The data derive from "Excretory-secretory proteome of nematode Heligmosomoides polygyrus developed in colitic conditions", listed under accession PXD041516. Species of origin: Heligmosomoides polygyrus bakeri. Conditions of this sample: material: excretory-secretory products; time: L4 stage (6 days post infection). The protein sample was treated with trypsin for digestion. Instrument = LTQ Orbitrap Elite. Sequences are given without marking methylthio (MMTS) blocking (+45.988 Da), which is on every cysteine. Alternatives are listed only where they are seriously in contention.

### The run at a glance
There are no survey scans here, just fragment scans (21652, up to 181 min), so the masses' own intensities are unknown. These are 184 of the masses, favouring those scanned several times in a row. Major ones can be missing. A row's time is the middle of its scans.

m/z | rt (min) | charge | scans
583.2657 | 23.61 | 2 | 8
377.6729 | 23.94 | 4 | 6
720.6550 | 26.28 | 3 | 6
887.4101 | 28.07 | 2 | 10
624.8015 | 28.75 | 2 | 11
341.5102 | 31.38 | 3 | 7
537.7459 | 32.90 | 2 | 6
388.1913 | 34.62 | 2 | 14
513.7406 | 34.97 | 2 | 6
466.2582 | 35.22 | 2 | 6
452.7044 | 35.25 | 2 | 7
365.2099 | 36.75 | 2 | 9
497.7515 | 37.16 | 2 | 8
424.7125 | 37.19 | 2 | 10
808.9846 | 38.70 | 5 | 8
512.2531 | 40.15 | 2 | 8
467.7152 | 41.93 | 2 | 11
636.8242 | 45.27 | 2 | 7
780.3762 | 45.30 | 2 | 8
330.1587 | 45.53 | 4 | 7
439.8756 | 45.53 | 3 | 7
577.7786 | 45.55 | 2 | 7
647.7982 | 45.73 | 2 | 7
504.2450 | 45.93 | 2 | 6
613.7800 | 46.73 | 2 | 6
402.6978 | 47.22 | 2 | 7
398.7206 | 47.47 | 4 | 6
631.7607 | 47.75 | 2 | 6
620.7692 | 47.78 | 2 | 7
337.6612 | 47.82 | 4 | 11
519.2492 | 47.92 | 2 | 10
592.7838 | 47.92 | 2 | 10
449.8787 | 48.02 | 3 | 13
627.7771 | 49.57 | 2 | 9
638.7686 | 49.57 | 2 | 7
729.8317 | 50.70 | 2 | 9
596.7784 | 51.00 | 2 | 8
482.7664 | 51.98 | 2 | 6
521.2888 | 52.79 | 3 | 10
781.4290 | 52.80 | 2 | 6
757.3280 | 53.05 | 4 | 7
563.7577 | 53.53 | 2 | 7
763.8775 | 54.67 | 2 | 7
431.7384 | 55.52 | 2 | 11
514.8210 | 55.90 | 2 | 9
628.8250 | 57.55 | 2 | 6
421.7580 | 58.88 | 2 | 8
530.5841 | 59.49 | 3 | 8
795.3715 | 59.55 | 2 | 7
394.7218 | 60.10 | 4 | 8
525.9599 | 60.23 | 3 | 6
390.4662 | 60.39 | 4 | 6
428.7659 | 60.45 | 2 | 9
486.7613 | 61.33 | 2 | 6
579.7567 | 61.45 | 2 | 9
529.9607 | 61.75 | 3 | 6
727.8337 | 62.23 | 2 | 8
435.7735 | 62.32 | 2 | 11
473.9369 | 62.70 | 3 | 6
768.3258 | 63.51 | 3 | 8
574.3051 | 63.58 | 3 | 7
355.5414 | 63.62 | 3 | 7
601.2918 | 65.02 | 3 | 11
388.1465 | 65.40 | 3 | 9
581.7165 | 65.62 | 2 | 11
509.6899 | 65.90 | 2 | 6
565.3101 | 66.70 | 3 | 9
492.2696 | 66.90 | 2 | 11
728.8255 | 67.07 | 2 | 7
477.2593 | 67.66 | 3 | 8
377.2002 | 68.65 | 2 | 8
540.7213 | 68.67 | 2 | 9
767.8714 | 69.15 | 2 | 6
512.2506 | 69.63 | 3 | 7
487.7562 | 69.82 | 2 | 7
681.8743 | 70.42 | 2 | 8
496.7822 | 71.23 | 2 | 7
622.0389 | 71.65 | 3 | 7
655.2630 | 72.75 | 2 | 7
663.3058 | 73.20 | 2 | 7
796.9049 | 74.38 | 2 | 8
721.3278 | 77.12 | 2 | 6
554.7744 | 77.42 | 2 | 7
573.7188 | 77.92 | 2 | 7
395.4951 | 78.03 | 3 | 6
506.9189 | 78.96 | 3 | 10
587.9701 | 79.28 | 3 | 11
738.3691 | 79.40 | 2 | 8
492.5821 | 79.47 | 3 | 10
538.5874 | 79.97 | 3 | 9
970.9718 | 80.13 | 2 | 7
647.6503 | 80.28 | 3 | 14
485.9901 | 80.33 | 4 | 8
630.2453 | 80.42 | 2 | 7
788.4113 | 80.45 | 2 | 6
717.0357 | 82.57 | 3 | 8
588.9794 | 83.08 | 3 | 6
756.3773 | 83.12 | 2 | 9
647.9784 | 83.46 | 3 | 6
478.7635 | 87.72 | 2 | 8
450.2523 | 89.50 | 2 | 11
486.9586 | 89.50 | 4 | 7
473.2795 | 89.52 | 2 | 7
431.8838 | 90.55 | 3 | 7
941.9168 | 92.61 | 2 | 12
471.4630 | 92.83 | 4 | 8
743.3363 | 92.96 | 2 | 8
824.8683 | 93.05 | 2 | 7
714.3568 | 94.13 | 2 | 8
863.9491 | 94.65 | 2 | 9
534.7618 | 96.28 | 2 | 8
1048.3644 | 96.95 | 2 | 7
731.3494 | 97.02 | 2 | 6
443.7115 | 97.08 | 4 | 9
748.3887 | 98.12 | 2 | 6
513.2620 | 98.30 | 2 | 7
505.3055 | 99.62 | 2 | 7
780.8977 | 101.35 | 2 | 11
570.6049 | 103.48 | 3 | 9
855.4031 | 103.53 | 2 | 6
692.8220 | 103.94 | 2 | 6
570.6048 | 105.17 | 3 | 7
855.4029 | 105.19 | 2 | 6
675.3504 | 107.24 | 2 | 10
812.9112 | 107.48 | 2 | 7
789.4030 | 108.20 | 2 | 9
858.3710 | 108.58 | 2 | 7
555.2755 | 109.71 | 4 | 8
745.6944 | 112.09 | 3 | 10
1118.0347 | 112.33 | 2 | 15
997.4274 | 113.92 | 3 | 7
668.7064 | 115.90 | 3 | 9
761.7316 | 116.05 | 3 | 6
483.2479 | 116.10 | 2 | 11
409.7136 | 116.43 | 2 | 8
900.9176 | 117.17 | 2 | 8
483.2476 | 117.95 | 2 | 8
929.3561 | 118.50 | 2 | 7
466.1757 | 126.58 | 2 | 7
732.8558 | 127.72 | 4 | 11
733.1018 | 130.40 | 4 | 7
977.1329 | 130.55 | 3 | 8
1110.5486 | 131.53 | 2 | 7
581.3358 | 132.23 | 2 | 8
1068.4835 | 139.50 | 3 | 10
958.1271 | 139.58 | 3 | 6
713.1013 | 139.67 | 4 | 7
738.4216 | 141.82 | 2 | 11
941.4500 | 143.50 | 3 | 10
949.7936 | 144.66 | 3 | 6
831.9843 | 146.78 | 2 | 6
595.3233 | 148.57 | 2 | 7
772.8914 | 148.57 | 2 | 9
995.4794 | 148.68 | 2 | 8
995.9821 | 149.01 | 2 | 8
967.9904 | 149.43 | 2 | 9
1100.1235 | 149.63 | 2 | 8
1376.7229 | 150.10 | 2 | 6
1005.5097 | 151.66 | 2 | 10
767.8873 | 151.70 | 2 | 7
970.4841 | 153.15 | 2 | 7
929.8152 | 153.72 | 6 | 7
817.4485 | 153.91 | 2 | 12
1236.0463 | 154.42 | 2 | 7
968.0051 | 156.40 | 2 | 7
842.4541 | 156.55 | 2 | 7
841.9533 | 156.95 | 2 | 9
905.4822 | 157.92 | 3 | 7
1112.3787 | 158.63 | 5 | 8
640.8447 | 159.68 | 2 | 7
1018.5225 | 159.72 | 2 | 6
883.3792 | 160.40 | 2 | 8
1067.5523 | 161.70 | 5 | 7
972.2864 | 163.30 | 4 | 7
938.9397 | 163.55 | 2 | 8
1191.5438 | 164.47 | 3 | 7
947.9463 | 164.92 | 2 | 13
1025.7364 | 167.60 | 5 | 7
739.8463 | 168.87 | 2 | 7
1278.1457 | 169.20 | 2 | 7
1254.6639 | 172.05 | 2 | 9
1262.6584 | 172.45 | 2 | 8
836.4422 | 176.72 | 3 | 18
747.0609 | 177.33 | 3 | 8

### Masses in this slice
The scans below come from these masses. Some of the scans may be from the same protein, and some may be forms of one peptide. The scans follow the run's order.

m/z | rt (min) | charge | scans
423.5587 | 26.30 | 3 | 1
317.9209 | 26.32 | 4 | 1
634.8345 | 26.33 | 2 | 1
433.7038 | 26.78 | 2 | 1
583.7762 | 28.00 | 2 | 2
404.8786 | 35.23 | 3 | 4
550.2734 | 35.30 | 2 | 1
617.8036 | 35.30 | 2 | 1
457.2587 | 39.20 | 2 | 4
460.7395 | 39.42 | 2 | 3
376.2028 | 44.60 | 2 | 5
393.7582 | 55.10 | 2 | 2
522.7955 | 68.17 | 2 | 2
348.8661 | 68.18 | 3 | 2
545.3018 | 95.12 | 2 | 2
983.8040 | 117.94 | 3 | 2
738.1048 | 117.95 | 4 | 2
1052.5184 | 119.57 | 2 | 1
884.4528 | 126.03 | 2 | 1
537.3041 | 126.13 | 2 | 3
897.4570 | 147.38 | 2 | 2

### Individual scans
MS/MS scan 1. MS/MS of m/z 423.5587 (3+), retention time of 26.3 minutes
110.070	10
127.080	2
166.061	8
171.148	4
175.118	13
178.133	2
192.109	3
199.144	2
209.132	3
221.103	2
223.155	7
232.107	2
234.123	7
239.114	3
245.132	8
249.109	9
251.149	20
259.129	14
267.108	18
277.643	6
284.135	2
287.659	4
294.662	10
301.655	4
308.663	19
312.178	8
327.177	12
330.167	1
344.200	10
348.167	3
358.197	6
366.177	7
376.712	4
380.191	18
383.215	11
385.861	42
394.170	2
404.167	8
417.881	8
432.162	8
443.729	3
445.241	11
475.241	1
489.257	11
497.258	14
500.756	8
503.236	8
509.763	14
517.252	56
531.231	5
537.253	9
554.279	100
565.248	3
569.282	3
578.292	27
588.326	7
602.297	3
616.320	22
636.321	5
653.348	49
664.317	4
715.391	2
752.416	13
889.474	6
Peptide: LHEHVVGNAHR (confidence 99%)
Source protein: AP_endonuc_2 domain-containing protein (HPBE_LOCUS26394, A0A183GUM5)
Annotation: y5 = 554.279, b4 = 517.252, y6 = 653.348, y10+++ = 385.861, y10++ = 578.292, b5 = 616.320, b2 = 251.149, b5++ = 308.663, b3 = 380.191, HE internal = 267.108, b4++ = 259.129, y9++ = 509.763, y4 = 497.258, y1 = 175.118, y7 = 752.416, y6++ = 327.177, a4 = 489.257, y8++ = 445.241, y3 = 383.215, Imm-H = 110.070, y5-NH3 = 537.253, y2 = 312.178, HEH internal = 404.167, HEHV internal = 503.236, y9-H2O++ = 500.756, precursor-NH3+++ = 417.881, a5 = 588.326, EHV internal = 366.177, a2 = 223.155, y5++ = 277.643, b6++ = 358.197, y8 = 889.474, y6-NH3 = 636.321, VV-CO internal = 171.148, y7++ = 376.712, HE-CO internal = 239.114, y10-H2O++ = 569.282, b8++ = 443.729, y3++ = 192.109, EHV-H2O internal = 348.167, VV internal = 199.144, b6 = 715.391

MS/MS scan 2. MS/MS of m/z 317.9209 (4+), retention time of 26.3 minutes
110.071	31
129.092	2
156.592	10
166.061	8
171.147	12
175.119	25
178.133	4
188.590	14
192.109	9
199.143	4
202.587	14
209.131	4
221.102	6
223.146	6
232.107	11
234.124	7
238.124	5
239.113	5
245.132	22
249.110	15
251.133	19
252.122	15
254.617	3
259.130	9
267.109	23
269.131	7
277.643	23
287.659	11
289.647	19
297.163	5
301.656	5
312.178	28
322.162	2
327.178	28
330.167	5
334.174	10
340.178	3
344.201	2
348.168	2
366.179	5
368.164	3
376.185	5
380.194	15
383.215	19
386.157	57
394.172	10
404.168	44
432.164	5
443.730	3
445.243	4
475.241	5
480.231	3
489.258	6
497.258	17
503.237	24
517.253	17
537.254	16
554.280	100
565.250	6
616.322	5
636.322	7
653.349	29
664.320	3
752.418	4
The same neutral mass as scan 1, in a different charge state and at about the same time. Shared peaks include that scan's y3++, y4, y5, y5++, y6, y6++, y7 and y8++.
Peptide: LHEHVVGNAHR (confidence 99%)
Source protein: AP_endonuc_2 domain-containing protein (HPBE_LOCUS26394, A0A183GUM5)
Annotation: y5 = 554.280, HEH-H2O internal = 386.157, HEH internal = 404.168, Imm-H = 110.071, y6 = 653.349, y2 = 312.178, y6++ = 327.178, y1 = 175.119, HEHV internal = 503.237, HE internal = 267.109, y5++ = 277.643, y3 = 383.215, b4 = 517.253, y4 = 497.258, y5-NH3 = 537.254, b3 = 380.194, y2++ = 156.592, y3++ = 192.109, b4++ = 259.130, y5-NH3++ = 269.131, y6-NH3 = 636.322, a4 = 489.258, EHV internal = 366.179, y8+++ = 297.163, HE-CO internal = 239.113, b5 = 616.322, VV internal = 199.143, y7 = 752.418, y8++ = 445.243, y9+++ = 340.178, b8++ = 443.730, y4-NH3 = 480.231, EHV-H2O internal = 348.168

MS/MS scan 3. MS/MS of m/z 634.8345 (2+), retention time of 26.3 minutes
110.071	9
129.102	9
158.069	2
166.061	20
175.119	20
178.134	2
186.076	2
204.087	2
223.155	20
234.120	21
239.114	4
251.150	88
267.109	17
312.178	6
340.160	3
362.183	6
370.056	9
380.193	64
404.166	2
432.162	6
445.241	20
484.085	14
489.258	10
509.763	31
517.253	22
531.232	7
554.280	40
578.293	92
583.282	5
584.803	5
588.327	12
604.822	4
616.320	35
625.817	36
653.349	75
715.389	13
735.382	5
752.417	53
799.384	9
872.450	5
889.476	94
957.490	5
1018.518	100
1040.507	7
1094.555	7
Same neutral mass as scan 2, in a different charge state and at about the same time. The peaks in common include that scan's b4, b5, y1, y2, y5, y6, y7 and y8++.
Peptide: LHEHVVGNAHR (confidence 99%)
Source protein: AP_endonuc_2 domain-containing protein (HPBE_LOCUS26394, A0A183GUM5)
Annotation: y9 = 1018.518, y8 = 889.476, y10++ = 578.293, b2 = 251.150, y6 = 653.349, b3 = 380.193, y7 = 752.417, y5 = 554.280, b5 = 616.320, y9++ = 509.763, b4 = 517.253, y1 = 175.119, y8++ = 445.241, a2 = 223.155, HE internal = 267.109, b6 = 715.389, a5 = 588.327, a4 = 489.258, Imm-H = 110.071, b10 = 1094.555, y2 = 312.178, b3-H2O = 362.183, y8-NH3 = 872.450, b9 = 957.490, HE-CO internal = 239.114, HEH internal = 404.166

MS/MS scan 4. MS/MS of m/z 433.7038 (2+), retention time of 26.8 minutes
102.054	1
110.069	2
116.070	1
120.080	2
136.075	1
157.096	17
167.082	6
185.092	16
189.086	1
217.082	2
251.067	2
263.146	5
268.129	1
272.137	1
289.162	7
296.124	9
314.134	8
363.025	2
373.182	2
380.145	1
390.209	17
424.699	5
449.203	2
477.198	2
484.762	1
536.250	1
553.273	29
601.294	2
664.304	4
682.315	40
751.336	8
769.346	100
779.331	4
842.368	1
Peptide: PSEYTGGR (confidence 99%)
Source protein: protein disulfide-isomerase (HPBE_LOCUS6202, A0A183FHF8)
Annotation: y7 = 769.346, y6 = 682.315, y5 = 553.273, a2 = 157.096, y4 = 390.209, b2 = 185.092, b3-H2O = 296.124, y7-H2O = 751.336, b3 = 314.134, y3 = 289.162, b2-H2O = 167.082, precursor-H2O++ = 424.699, y6-H2O = 664.304, a4 = 449.203, y4-NH3 = 373.182, b4 = 477.198, SE internal = 217.082, Imm-Y = 136.075, SEY internal = 380.145, Imm-E = 102.054, y3-NH3 = 272.137, y5-NH3 = 536.250, SE-CO internal = 189.086

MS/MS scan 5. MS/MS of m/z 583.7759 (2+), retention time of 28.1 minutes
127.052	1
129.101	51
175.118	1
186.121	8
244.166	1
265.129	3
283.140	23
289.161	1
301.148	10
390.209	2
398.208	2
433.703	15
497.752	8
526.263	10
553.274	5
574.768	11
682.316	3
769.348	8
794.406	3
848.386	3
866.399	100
Compared with scan 4, this peptide measures about 300.14 Da heavier. Shared peaks include scan 4's y3, y4, y5, y6 and y7.
Peptide: N[Deamidated]GKPSEYTGGR (confidence 99%)
Source protein: protein disulfide-isomerase (HPBE_LOCUS6202, A0A183FHF8)
Annotation: y8 = 866.399, b3-H2O = 283.140, y8++ = 433.703, precursor-H2O++ = 574.768, y10++ = 526.263, b3 = 301.148, y7 = 769.348, y9++ = 497.752, y5 = 553.274, y6 = 682.316, y8-H2O = 848.386, y4 = 390.209, y1 = 175.118, y3 = 289.161

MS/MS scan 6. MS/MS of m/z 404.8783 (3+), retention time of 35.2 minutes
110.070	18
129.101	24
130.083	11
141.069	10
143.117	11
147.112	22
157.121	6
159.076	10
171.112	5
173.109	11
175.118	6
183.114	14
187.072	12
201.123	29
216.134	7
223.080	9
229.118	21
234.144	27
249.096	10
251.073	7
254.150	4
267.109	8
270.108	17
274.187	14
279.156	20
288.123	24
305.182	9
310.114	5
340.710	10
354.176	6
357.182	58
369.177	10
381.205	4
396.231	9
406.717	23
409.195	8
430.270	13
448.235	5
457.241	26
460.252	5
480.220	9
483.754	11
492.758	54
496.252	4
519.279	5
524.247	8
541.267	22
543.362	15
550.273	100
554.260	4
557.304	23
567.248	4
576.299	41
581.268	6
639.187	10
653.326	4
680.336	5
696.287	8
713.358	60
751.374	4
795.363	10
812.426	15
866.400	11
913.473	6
Peptide: LDATVHGDVASK (confidence 99%)
Source protein: protein disulfide-isomerase (HPBE_LOCUS6202, A0A183FHF8)
Annotation: y11++ = 550.273, y7 = 713.358, y7++ = 357.182, y10++ = 492.758, y6 = 576.299, a2 = 201.123, y2 = 234.144, y9++ = 457.241, y1-H2O = 129.101, y8++ = 406.717, y1 = 147.112, y11-H2O++ = 541.267, b2 = 229.118, Imm-H = 110.070, y8 = 812.426, DA internal = 187.072, y10-H2O++ = 483.754, VA-CO internal = 143.117, AS internal = 159.076, y3 = 305.182, y2-H2O = 216.134, y9 = 913.473, y9-H2O++ = 448.235, VA internal = 171.112, HGD internal = 310.114, y5 = 519.279

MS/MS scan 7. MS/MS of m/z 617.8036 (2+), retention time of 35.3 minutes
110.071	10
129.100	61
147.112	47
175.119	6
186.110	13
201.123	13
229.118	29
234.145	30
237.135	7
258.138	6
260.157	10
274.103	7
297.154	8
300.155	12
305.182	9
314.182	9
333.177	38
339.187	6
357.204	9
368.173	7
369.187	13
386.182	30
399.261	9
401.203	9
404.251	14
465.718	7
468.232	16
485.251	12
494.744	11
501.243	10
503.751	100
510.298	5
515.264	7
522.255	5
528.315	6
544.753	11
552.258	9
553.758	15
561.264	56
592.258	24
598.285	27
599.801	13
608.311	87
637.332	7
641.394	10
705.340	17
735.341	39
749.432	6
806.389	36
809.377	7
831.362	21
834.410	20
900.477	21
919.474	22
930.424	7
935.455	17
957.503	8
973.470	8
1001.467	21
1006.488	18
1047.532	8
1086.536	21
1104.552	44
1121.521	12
Against scan 6, this peptide measures about 21.98 Da heavier. Shared peaks include that scan's b2, y1, y2 and y3. Shifted by that mass, divided by the ion's charge: that scan's y6 to 598.285, y7 to 735.341, y7++ to 368.173, y8 to 834.410, y9 to 935.455.
Peptide: LDATVHGDVASK with a sodium ion in place of a proton (+21.982 Da); the site is not settled (confidence 90%)
Source protein: protein disulfide-isomerase (HPBE_LOCUS6202, A0A183FHF8)
Annotation: y10++ = 503.751, y11++ = 561.264, y1 = 147.112, y7 = 735.341, y2 = 234.145, b2 = 229.118, y6 = 598.285, b8 = 831.362, b10 = 1001.467, y8 = 834.410, y10 = 1006.488, y9 = 935.455, y9++ = 468.232, y4 = 404.251, a2 = 201.123, y11 = 1121.521, b3 = 300.155, b11++ = 544.753, y10-H2O++ = 494.744, b10++ = 501.243, Imm-H = 110.071, y11-H2O++ = 552.258, y3 = 305.182, b4 = 401.203, a10 = 973.470, VH internal = 237.135, y7++ = 368.173, b6 = 637.332, b9 = 930.424, b9++ = 465.718

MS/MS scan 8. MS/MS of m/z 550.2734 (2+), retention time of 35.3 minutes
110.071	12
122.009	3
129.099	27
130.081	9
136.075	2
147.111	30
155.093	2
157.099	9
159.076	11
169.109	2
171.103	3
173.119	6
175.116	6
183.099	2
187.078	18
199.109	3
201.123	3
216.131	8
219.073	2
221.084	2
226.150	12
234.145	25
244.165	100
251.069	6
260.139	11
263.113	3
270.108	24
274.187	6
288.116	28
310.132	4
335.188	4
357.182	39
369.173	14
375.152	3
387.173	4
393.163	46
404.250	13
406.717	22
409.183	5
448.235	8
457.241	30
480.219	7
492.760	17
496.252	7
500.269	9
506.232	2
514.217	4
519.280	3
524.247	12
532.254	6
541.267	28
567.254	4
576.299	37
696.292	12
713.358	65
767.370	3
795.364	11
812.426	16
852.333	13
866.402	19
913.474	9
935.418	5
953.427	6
Against scan 6, this peptide measures about 113.08 Da lighter. Recurring here: that scan's y6, y7, y7++, y8, y8++, y9, y9++ and y10++.
Peptide: DATVHGDVASK (confidence 99%)
Source protein: protein disulfide-isomerase (HPBE_LOCUS6202, A0A183FHF8)
Annotation: y7 = 713.358, y7++ = 357.182, y6 = 576.299, y9++ = 457.241, y1 = 147.111, b3 = 288.116, precursor-H2O++ = 541.267, y2 = 234.145, b3-H2O = 270.108, y8++ = 406.717, b9 = 866.402, y10++ = 492.760, y8 = 812.426, b4-H2O = 369.173, y4 = 404.250, b7 = 696.292, b5 = 524.247, Imm-H = 110.071, b8 = 795.364, y5++ = 260.139, a2 = 159.076, y9 = 913.474, y9-H2O++ = 448.235, a5 = 496.252, b10 = 953.427, VHGD internal = 409.183, b10-H2O = 935.418, a8 = 767.370, y5 = 519.280, TV internal = 201.123, b5-H2O = 506.232

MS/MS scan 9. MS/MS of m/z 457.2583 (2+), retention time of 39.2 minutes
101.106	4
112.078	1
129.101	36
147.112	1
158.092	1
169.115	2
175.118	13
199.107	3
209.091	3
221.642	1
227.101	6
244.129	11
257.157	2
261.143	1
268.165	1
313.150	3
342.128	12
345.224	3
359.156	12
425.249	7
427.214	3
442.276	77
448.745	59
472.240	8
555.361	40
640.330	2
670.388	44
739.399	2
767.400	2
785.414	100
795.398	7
Peptide: KDDLPAVR (confidence 99%)
Source protein: protein disulfide-isomerase (HPBE_LOCUS6202, A0A183FHF8)
Annotation: y7 = 785.414, y4 = 442.276, precursor-NH3++ = 448.745, y6 = 670.388, y5 = 555.361, y1 = 175.118, b3 = 359.156, b3-NH3 = 342.128, b2 = 244.129, b4 = 472.240, y4-NH3 = 425.249, b2-NH3 = 227.101, a1 = 101.106, y3 = 345.224, b6 = 640.330, y7-H2O = 767.400, y2-NH3 = 257.157, b7 = 739.399, y1-NH3 = 158.092, PAV internal = 268.165, y4++ = 221.642

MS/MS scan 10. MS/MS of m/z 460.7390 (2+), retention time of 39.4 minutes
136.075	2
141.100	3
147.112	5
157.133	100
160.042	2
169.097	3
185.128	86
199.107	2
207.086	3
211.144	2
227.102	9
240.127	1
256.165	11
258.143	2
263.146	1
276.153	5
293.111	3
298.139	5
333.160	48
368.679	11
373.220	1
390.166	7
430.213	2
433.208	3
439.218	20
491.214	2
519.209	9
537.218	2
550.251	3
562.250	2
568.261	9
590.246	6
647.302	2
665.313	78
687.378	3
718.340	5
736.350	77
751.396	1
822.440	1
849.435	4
Peptide: ALAPEYEK (confidence 99%)
Source protein: protein disulfide-isomerase (HPBE_LOCUS6202, A0A183FHF8)
Annotation: a2 = 157.133, b2 = 185.128, y5 = 665.313, y6 = 736.350, y5++ = 333.160, y3 = 439.218, b3 = 256.165, y6++ = 368.679, y4 = 568.261, PE internal = 227.102, PEYE internal = 519.209, PEY internal = 390.166, y1 = 147.112, y2 = 276.153, y6-H2O = 718.340, APE internal = 298.139, y7 = 849.435, AP-CO internal = 141.100, AP internal = 169.097, EY internal = 293.111, y4-H2O = 550.251, y5-H2O = 647.302, Imm-Y = 136.075, y2-H2O = 258.143, PE-CO internal = 199.107

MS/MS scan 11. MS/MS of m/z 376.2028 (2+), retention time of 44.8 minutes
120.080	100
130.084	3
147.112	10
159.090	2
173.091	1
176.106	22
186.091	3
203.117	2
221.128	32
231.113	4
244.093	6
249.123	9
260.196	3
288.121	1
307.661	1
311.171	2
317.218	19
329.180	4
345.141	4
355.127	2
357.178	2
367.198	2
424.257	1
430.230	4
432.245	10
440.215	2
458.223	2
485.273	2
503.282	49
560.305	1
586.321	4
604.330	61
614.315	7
Peptide: FTADGLK (confidence 99%)
Source protein: protein disulfide-isomerase (HPBE_LOCUS6202, A0A183FHF8)
Annotation: Imm-F = 120.080, y6 = 604.330, y5 = 503.282, a2 = 221.128, y3 = 317.218, y4 = 432.245, y1 = 147.112, b2 = 249.123, ADG internal = 244.093, b2-H2O = 231.113, TADG internal = 345.141, y6-H2O = 586.321, y2 = 260.196, y1-NH3 = 130.084, precursor-H2O++ = 367.198, y5-H2O = 485.273, ADGL internal = 357.178, TA internal = 173.091, TAD internal = 288.121

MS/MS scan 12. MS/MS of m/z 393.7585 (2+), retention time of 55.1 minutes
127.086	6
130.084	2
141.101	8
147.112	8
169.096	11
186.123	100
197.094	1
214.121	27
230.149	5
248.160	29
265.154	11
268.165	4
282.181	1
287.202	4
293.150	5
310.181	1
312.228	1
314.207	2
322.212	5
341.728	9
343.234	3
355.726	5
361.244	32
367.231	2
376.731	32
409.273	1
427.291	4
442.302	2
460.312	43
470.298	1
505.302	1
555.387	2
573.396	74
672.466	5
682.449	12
Peptide: NVIVLTK (confidence 99%)
Source protein: protein disulfide-isomerase (HPBE_LOCUS6202, A0A183FHF8)
Annotation: a2 = 186.123, y5 = 573.396, y4 = 460.312, y3 = 361.244, y2 = 248.160, b2 = 214.121, y1 = 147.112, y6 = 672.466, y2-H2O = 230.149, IVLT internal = 427.291, y5++ = 287.202, y3-H2O = 343.234, y5-H2O = 555.387, VLT internal = 314.207, y1-NH3 = 130.084, y4-H2O = 442.302, VIV internal = 312.228, b2-NH3 = 197.094

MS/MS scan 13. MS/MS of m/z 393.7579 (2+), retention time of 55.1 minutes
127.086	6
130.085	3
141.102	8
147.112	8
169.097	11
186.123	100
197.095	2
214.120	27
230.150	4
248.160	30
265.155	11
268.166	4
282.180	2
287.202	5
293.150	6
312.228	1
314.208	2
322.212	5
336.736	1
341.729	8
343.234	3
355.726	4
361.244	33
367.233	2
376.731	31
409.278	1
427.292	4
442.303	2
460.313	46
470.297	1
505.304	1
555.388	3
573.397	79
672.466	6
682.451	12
Same precursor as scan 12 and at about the same time. Shared peaks include that scan's b2, y1, y2, y3, y4, y5, y5++ and y6.
Peptide: NVIVLTK (confidence 99%)
Source protein: protein disulfide-isomerase (HPBE_LOCUS6202, A0A183FHF8)
Annotation: a2 = 186.123, y5 = 573.397, y4 = 460.313, y3 = 361.244, y2 = 248.160, b2 = 214.120, y1 = 147.112, y6 = 672.466, y5++ = 287.202, y2-H2O = 230.150, IVLT internal = 427.292, y1-NH3 = 130.085, y5-H2O = 555.388, y3-H2O = 343.234, VLT internal = 314.208, y4-H2O = 442.303, VIV internal = 312.228, y6++ = 336.736

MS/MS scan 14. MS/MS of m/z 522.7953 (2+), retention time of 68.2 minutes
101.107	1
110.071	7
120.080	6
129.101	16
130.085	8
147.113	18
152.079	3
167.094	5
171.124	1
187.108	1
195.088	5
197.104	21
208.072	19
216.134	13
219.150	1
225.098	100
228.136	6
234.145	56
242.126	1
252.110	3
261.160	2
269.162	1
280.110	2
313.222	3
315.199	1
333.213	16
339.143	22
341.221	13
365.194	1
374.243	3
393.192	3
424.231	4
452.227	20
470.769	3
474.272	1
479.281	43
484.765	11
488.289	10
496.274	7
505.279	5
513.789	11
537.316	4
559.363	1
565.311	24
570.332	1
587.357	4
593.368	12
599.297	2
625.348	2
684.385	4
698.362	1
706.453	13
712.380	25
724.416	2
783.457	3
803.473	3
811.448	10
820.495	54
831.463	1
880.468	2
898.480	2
Peptide: SHNLLFVSK (confidence 99%)
Source protein: protein disulfide-isomerase (HPBE_LOCUS6202, A0A183FHF8)
Annotation: b2 = 225.098, y2 = 234.145, y7 = 820.495, y8++ = 479.281, b6 = 712.380, b5 = 565.311, b3 = 339.143, a2 = 197.104, b4 = 452.227, y1 = 147.113, y1-H2O = 129.101, y3 = 333.213, y6 = 706.453, NLL internal = 341.221, y2-H2O = 216.134, y5 = 593.368, precursor-H2O++ = 513.789, b7 = 811.448, NLLF internal = 488.289, y1-NH3 = 130.085, Imm-H = 110.071, Imm-F = 120.080, NL internal = 228.136, a4 = 424.231, a5 = 537.316, a6 = 684.385, y8-NH3++ = 470.769, LLF internal = 374.243, y7-NH3 = 803.473, HN internal = 252.110, a7 = 783.457, LF internal = 261.160, b8 = 898.480, b8-H2O = 880.468, HNL internal = 365.194, VS internal = 187.108, Imm-K = 101.107

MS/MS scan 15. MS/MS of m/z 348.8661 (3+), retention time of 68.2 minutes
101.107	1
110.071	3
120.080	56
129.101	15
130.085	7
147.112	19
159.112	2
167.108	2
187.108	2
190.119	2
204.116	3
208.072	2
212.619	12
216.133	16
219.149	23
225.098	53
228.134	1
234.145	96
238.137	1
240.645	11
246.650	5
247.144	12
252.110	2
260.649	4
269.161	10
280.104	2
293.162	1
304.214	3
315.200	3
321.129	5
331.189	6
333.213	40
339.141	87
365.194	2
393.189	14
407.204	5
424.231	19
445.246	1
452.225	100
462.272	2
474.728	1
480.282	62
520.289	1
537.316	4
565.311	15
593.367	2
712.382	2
Same neutral mass as scan 14, in a different charge state and at about the same time. The peaks in common include that scan's b3, b4, b5, b6, y1, y2, y3 and y5.
Peptide: SHNLLFVSK (confidence 99%)
Source protein: protein disulfide-isomerase (HPBE_LOCUS6202, A0A183FHF8)
Annotation: b4 = 452.225, y2 = 234.145, b3 = 339.141, y4 = 480.282, Imm-F = 120.080, b2 = 225.098, y3 = 333.213, FV-CO internal = 219.149, a4 = 424.231, y1 = 147.112, y2-H2O = 216.133, b5 = 565.311, y1-H2O = 129.101, FV internal = 247.144, y4++ = 240.645, y1-NH3 = 130.085, b3-H2O = 321.129, a5 = 537.316, y3-H2O = 315.200, Imm-H = 110.071, y5 = 593.367, VS internal = 187.108, y4-H2O = 462.272, y3++ = 167.108, b6 = 712.382, VS-CO internal = 159.112, HN internal = 252.110, HNL internal = 365.194, Imm-K = 101.107, NL internal = 228.134

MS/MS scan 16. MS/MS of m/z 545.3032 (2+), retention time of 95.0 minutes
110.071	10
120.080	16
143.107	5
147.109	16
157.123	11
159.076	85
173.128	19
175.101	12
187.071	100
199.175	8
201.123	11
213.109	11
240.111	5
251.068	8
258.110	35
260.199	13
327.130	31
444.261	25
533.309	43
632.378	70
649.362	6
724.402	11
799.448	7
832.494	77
Peptide: DAASIVAW[Oxidation]LK (confidence 75%); other (confidence 25%)
Source protein: protein disulfide-isomerase (HPBE_LOCUS6202, A0A183FHF8), if the peptide is right
Annotation: b2 = 187.071, a2 = 159.076, y7 = 832.494, y5 = 632.378, y4 = 533.309, b3 = 258.110, b4-H2O = 327.130, y3-H2O = 444.261, SI-CO internal = 173.128, y2 = 260.199, SI internal = 201.123

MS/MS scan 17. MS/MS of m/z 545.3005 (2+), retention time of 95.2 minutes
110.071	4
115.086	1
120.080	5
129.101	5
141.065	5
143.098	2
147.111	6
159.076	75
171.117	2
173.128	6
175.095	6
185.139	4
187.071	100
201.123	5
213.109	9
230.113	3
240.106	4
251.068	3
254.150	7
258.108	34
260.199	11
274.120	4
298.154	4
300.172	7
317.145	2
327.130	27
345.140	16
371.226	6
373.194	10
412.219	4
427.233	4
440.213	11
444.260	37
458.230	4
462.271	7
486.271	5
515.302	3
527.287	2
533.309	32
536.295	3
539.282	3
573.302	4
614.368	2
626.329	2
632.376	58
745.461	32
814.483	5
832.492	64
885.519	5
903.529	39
Peptide: DAASIVAW[Oxidation]LK (confidence 90%)
Source protein: protein disulfide-isomerase (HPBE_LOCUS6202, A0A183FHF8)
Annotation: b2 = 187.071, a2 = 159.076, y7 = 832.492, y5 = 632.376, y8 = 903.529, y3-H2O = 444.260, b3 = 258.108, y4 = 533.309, y6 = 745.461, b4-H2O = 327.130, b4 = 345.140, b5-H2O = 440.213, y2 = 260.199, y3 = 462.271, SI-CO internal = 173.128, ASIV internal = 371.226, y1 = 147.111, y8-H2O = 885.519, SI internal = 201.123, y1-H2O = 129.101, IVAW[Oxidation] internal = 486.271, y7-H2O = 814.483, AW[Oxidation] internal = 274.120, precursor-H2O++ = 536.295, b6-H2O = 539.282, a3 = 230.113, a4 = 317.145

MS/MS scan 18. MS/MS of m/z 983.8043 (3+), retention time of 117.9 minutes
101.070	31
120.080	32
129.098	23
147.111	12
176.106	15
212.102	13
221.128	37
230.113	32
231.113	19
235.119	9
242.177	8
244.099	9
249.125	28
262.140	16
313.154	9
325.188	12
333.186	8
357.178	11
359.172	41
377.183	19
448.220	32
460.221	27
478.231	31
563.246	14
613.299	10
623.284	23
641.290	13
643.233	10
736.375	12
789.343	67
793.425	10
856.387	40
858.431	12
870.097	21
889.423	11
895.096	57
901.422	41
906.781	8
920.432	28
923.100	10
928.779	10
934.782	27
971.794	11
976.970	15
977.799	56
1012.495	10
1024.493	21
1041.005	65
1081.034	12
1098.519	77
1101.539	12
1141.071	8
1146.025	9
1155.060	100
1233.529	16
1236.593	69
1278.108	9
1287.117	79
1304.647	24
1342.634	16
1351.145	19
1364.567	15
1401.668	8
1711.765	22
Peptide: FTQTYLDGALKPHLMSEDIPEDWDK (confidence 99%)
Source protein: protein disulfide-isomerase (HPBE_LOCUS6202, A0A183FHF8)
Annotation: y20++ = 1155.060, y22++ = 1287.117, y19++ = 1098.519, y21++ = 1236.593, y6 = 789.343, y18++ = 1041.005, precursor-H2O+++ = 977.799, b3-H2O = 359.172, y14++ = 856.387, a2 = 221.128, TQ internal = 230.113, Imm-F = 120.080, y3 = 448.220, b4 = 478.231, Imm-Q = 101.070, y15++ = 920.432, b2 = 249.125, y24+++ = 934.782, b4-H2O = 460.221, b5-H2O = 623.284, y14 = 1711.765, b18++ = 1024.493, b3 = 377.183, y23++ = 1351.145, b2-H2O = 231.113, y23-NH3++ = 1342.634, y2 = 262.140, y10 = 1233.529, y11 = 1364.567, y16++ = 976.970, y4 = 563.246, TQ-H2O internal = 212.102, b5 = 641.290, b19++ = 1081.034, y1 = 147.111, LDGA internal = 357.178, y17++ = 1012.495, a5 = 613.299, b14++ = 793.425, PEDWD internal = 643.233, PH internal = 235.119, y22-H2O++ = 1278.108, y24++ = 1401.668

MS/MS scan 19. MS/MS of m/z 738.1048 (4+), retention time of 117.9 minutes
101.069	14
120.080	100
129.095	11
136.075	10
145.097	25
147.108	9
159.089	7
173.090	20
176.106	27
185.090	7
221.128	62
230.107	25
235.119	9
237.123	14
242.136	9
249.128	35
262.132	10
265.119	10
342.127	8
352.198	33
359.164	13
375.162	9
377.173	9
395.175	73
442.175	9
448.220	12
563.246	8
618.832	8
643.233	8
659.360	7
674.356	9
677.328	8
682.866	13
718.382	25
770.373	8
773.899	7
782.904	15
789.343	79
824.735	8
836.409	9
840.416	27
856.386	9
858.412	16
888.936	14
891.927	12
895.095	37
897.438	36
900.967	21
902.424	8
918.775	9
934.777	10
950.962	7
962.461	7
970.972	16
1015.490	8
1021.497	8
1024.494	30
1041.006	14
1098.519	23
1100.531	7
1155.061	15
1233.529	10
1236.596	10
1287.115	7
The same neutral mass as scan 18, at another charge and at about the same time. Recurring here: scan 18's y10, y14++, y18++, y19++, y20++, y21++, y22++ and y24+++.
Peptide: FTQTYLDGALKPHLMSEDIPEDWDK (confidence 99%)
Source protein: protein disulfide-isomerase (HPBE_LOCUS6202, A0A183FHF8)
Annotation: Imm-F = 120.080, y6 = 789.343, y6++ = 395.175, a2 = 221.128, b18++ = 1024.494, y19++ = 1098.519, y22+++ = 858.412, y20++ = 1155.061, y18++ = 1041.006, TY-CO internal = 237.123, y3 = 448.220, y10 = 1233.529, Imm-Y = 136.075, TY internal = 265.119, y24+++ = 934.777, y21++ = 1236.596, PH internal = 235.119, y14++ = 856.386, PEDWD internal = 643.233, y7 = 902.424, y20+++ = 770.373, y21+++ = 824.735, b18-H2O++ = 1015.490, y4 = 563.246, y22++ = 1287.115

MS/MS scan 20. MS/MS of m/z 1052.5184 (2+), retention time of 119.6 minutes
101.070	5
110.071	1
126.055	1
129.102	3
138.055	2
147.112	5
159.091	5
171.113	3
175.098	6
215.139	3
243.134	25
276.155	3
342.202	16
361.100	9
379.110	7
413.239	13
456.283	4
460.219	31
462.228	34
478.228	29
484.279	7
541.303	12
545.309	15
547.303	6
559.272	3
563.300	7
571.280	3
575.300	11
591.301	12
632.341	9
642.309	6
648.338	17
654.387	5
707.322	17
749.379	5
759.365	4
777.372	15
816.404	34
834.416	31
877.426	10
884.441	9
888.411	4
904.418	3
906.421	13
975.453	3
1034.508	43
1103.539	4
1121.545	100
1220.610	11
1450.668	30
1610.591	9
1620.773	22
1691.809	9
Peptide: LEVAAGIDDVPFGISSEDAAK (confidence 90%)
Source protein: protein disulfide-isomerase (HPBE_LOCUS6202, A0A183FHF8)
Annotation: y11 = 1121.545, y14 = 1450.668, b2 = 243.134, y16 = 1620.773, y7 = 707.322, b3 = 342.202, b4 = 413.239, b6 = 541.303, y12 = 1220.610, y9 = 877.426, b9 = 884.441, y17 = 1691.809, b5 = 484.279, b7 = 654.387, y1 = 147.112, y11-H2O = 1103.539, a5 = 456.283, a2 = 215.139, y1-H2O = 129.102, VA internal = 171.113

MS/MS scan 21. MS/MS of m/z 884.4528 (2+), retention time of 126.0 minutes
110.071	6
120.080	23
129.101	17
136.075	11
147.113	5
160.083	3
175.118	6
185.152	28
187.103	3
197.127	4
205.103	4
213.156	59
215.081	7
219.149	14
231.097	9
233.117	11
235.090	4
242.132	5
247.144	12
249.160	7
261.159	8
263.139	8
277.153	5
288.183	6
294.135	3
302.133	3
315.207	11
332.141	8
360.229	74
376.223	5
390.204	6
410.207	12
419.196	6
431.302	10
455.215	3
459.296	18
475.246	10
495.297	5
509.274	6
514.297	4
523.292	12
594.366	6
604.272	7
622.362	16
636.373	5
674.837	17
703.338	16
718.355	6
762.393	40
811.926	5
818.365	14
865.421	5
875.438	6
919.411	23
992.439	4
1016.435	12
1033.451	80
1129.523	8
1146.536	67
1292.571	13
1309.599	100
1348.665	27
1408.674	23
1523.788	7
Peptide: VLFVYINTDVEDNAR (confidence 99%)
Source protein: protein disulfide-isomerase (HPBE_LOCUS6202, A0A183FHF8)
Annotation: y11 = 1309.599, y9 = 1033.451, b3 = 360.229, y10 = 1146.536, b2 = 213.156, b12 = 1408.674, y8 = 919.411, Imm-F = 120.080, b4 = 459.296, b5 = 622.362, y6 = 703.338, FV-CO internal = 219.149, y7 = 818.365, y11-NH3 = 1292.571, y9-NH3 = 1016.435, FV internal = 247.144, LFVY internal = 523.292, FVY internal = 410.207, Imm-Y = 136.075, a4 = 431.302, LF internal = 261.159, y10-NH3 = 1129.523, VY internal = 263.139, y5 = 604.272, YI-CO internal = 249.160, y1 = 175.118, precursor-H2O++ = 875.438, a5 = 594.366, VYI internal = 376.223, YI internal = 277.153

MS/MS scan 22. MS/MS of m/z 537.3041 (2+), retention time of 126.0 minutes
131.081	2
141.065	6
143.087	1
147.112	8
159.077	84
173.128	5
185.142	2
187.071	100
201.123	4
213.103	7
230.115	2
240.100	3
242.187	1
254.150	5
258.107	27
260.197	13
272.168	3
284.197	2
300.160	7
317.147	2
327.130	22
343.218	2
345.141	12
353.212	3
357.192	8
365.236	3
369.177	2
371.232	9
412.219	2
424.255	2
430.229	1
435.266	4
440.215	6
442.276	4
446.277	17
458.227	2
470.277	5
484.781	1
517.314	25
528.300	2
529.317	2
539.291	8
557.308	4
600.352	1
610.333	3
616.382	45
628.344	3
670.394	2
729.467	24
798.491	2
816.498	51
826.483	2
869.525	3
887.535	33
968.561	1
Against scan 17, the neutral mass is about 15.99 Da lighter. The peaks in common include that scan's b2, b3, b4, y1 and y2. Shifted by that mass: that scan's y3 to 446.277, y4 to 517.314, y5 to 616.382, y6 to 729.467, y7 to 816.498.
Peptide: DAASIVAWLK (confidence 99%)
Source protein: protein disulfide-isomerase (HPBE_LOCUS6202, A0A183FHF8)
Annotation: b2 = 187.071, a2 = 159.077, y7 = 816.498, y5 = 616.382, y8 = 887.535, b3 = 258.107, y4 = 517.314, y6 = 729.467, b4-H2O = 327.130, y3 = 446.277, y2 = 260.197, b4 = 345.141, ASIV internal = 371.232, VAW internal = 357.192, y1 = 147.112, b5-H2O = 440.215, IVAW internal = 470.277, SI-CO internal = 173.128, y8-H2O++ = 435.266, SI internal = 201.123, y8-H2O = 869.525, y6++ = 365.236, b3-H2O = 240.100, a3 = 230.115, IVA internal = 284.197, precursor-H2O++ = 528.300, b5 = 458.227, y7-H2O = 798.491, a4 = 317.147, y2-H2O = 242.187, a5 = 430.229

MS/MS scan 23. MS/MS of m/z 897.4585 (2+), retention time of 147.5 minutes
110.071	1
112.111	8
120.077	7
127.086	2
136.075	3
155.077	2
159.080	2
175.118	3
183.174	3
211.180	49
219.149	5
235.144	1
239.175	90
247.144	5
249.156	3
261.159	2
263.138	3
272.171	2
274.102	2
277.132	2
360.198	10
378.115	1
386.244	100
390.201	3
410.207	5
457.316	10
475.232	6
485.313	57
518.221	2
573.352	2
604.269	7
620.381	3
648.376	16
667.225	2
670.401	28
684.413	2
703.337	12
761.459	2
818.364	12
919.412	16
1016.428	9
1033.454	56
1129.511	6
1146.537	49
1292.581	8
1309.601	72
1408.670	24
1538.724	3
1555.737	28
Compared with scan 21, the neutral mass is about 26.01 Da heavier. Shared peaks include scan 21's y1, y5, y6, y7, y8, y9, y10 and y11. Moved by the same mass: scan 21's b2 to 239.175, b3 to 386.244, b4 to 485.313, b5 to 648.376.
Peptide: [Delta:H(2)C(2)]-VLFVYINTDVEDNAR (confidence 85%); other (confidence 15%)
Source protein: protein disulfide-isomerase (HPBE_LOCUS6202, A0A183FHF8)
Annotation: b3 = 386.244, b2 = 239.175, y11 = 1309.601, b4 = 485.313, y9 = 1033.454, y10 = 1146.537, a2 = 211.180, y13 = 1555.737, y12 = 1408.670, y8 = 919.412, b5 = 648.376, y6 = 703.337, y7 = 818.364, y3 = 360.198, a4 = 457.316, y9-NH3 = 1016.428, y11-NH3 = 1292.581, y5 = 604.269, y10-NH3 = 1129.511, FVY internal = 410.207, FV internal = 247.144, FV-CO internal = 219.149, a5 = 620.381, y1 = 175.118, y13-NH3 = 1538.724, Imm-Y = 136.075, VY internal = 263.138, b6 = 761.459, LF internal = 261.159, VY-CO internal = 235.144

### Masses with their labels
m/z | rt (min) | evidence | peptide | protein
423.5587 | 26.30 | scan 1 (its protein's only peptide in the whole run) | LHEHVVGNAHR | AP_endonuc_2 domain-containing protein (A0A183GUM5) (rests on one peptide)
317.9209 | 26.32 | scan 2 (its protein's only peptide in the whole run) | LHEHVVGNAHR | AP_endonuc_2 domain-containing protein (A0A183GUM5) (rests on one peptide)
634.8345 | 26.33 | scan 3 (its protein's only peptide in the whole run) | LHEHVVGNAHR | AP_endonuc_2 domain-containing protein (A0A183GUM5) (rests on one peptide)
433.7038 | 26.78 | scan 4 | PSEYTGGR | protein disulfide-isomerase (A0A183FHF8)
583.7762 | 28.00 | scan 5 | N[Deamidated]GKPSEYTGGR | protein disulfide-isomerase (A0A183FHF8)
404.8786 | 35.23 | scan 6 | LDATVHGDVASK | protein disulfide-isomerase (A0A183FHF8)
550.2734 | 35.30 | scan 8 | DATVHGDVASK | protein disulfide-isomerase (A0A183FHF8)
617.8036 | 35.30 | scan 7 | LDATVHGDVASK + a sodium ion in place of a proton (+21.982 Da) (site open) | protein disulfide-isomerase (A0A183FHF8)
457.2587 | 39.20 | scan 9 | KDDLPAVR | protein disulfide-isomerase (A0A183FHF8)
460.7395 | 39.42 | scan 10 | ALAPEYEK | protein disulfide-isomerase (A0A183FHF8)
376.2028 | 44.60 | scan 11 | FTADGLK | protein disulfide-isomerase (A0A183FHF8)
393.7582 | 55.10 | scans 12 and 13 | NVIVLTK | protein disulfide-isomerase (A0A183FHF8)
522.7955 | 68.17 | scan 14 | SHNLLFVSK | protein disulfide-isomerase (A0A183FHF8)
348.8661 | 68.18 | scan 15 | SHNLLFVSK | protein disulfide-isomerase (A0A183FHF8)
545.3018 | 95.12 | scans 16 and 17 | DAASIVAW[Oxidation]LK | protein disulfide-isomerase (A0A183FHF8)
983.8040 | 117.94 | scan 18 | FTQTYLDGALKPHLMSEDIPEDWDK | protein disulfide-isomerase (A0A183FHF8)
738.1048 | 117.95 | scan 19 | FTQTYLDGALKPHLMSEDIPEDWDK | protein disulfide-isomerase (A0A183FHF8)
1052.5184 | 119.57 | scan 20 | LEVAAGIDDVPFGISSEDAAK | protein disulfide-isomerase (A0A183FHF8)
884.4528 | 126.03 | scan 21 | VLFVYINTDVEDNAR | protein disulfide-isomerase (A0A183FHF8)
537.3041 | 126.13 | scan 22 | DAASIVAWLK | protein disulfide-isomerase (A0A183FHF8)
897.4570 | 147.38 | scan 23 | [Delta:H(2)C(2)]-VLFVYINTDVEDNAR | protein disulfide-isomerase (A0A183FHF8)

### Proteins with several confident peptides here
- Scans 4, 5, 6, 7, 8, 9, 10, 11, 12, 13, 14, 15, 17, 18, 19, 20, 21, 22 and 23: 13 peptides of protein disulfide-isomerase (HPBE_LOCUS6202, A0A183FHF8). These scans cover residues 24-30, 57-64, 81-92, 106-126, 209-229, 256-262, 291-299, 322-336, 345-352 and 378-402 of its 533 residues. Scan 16 may belong here too.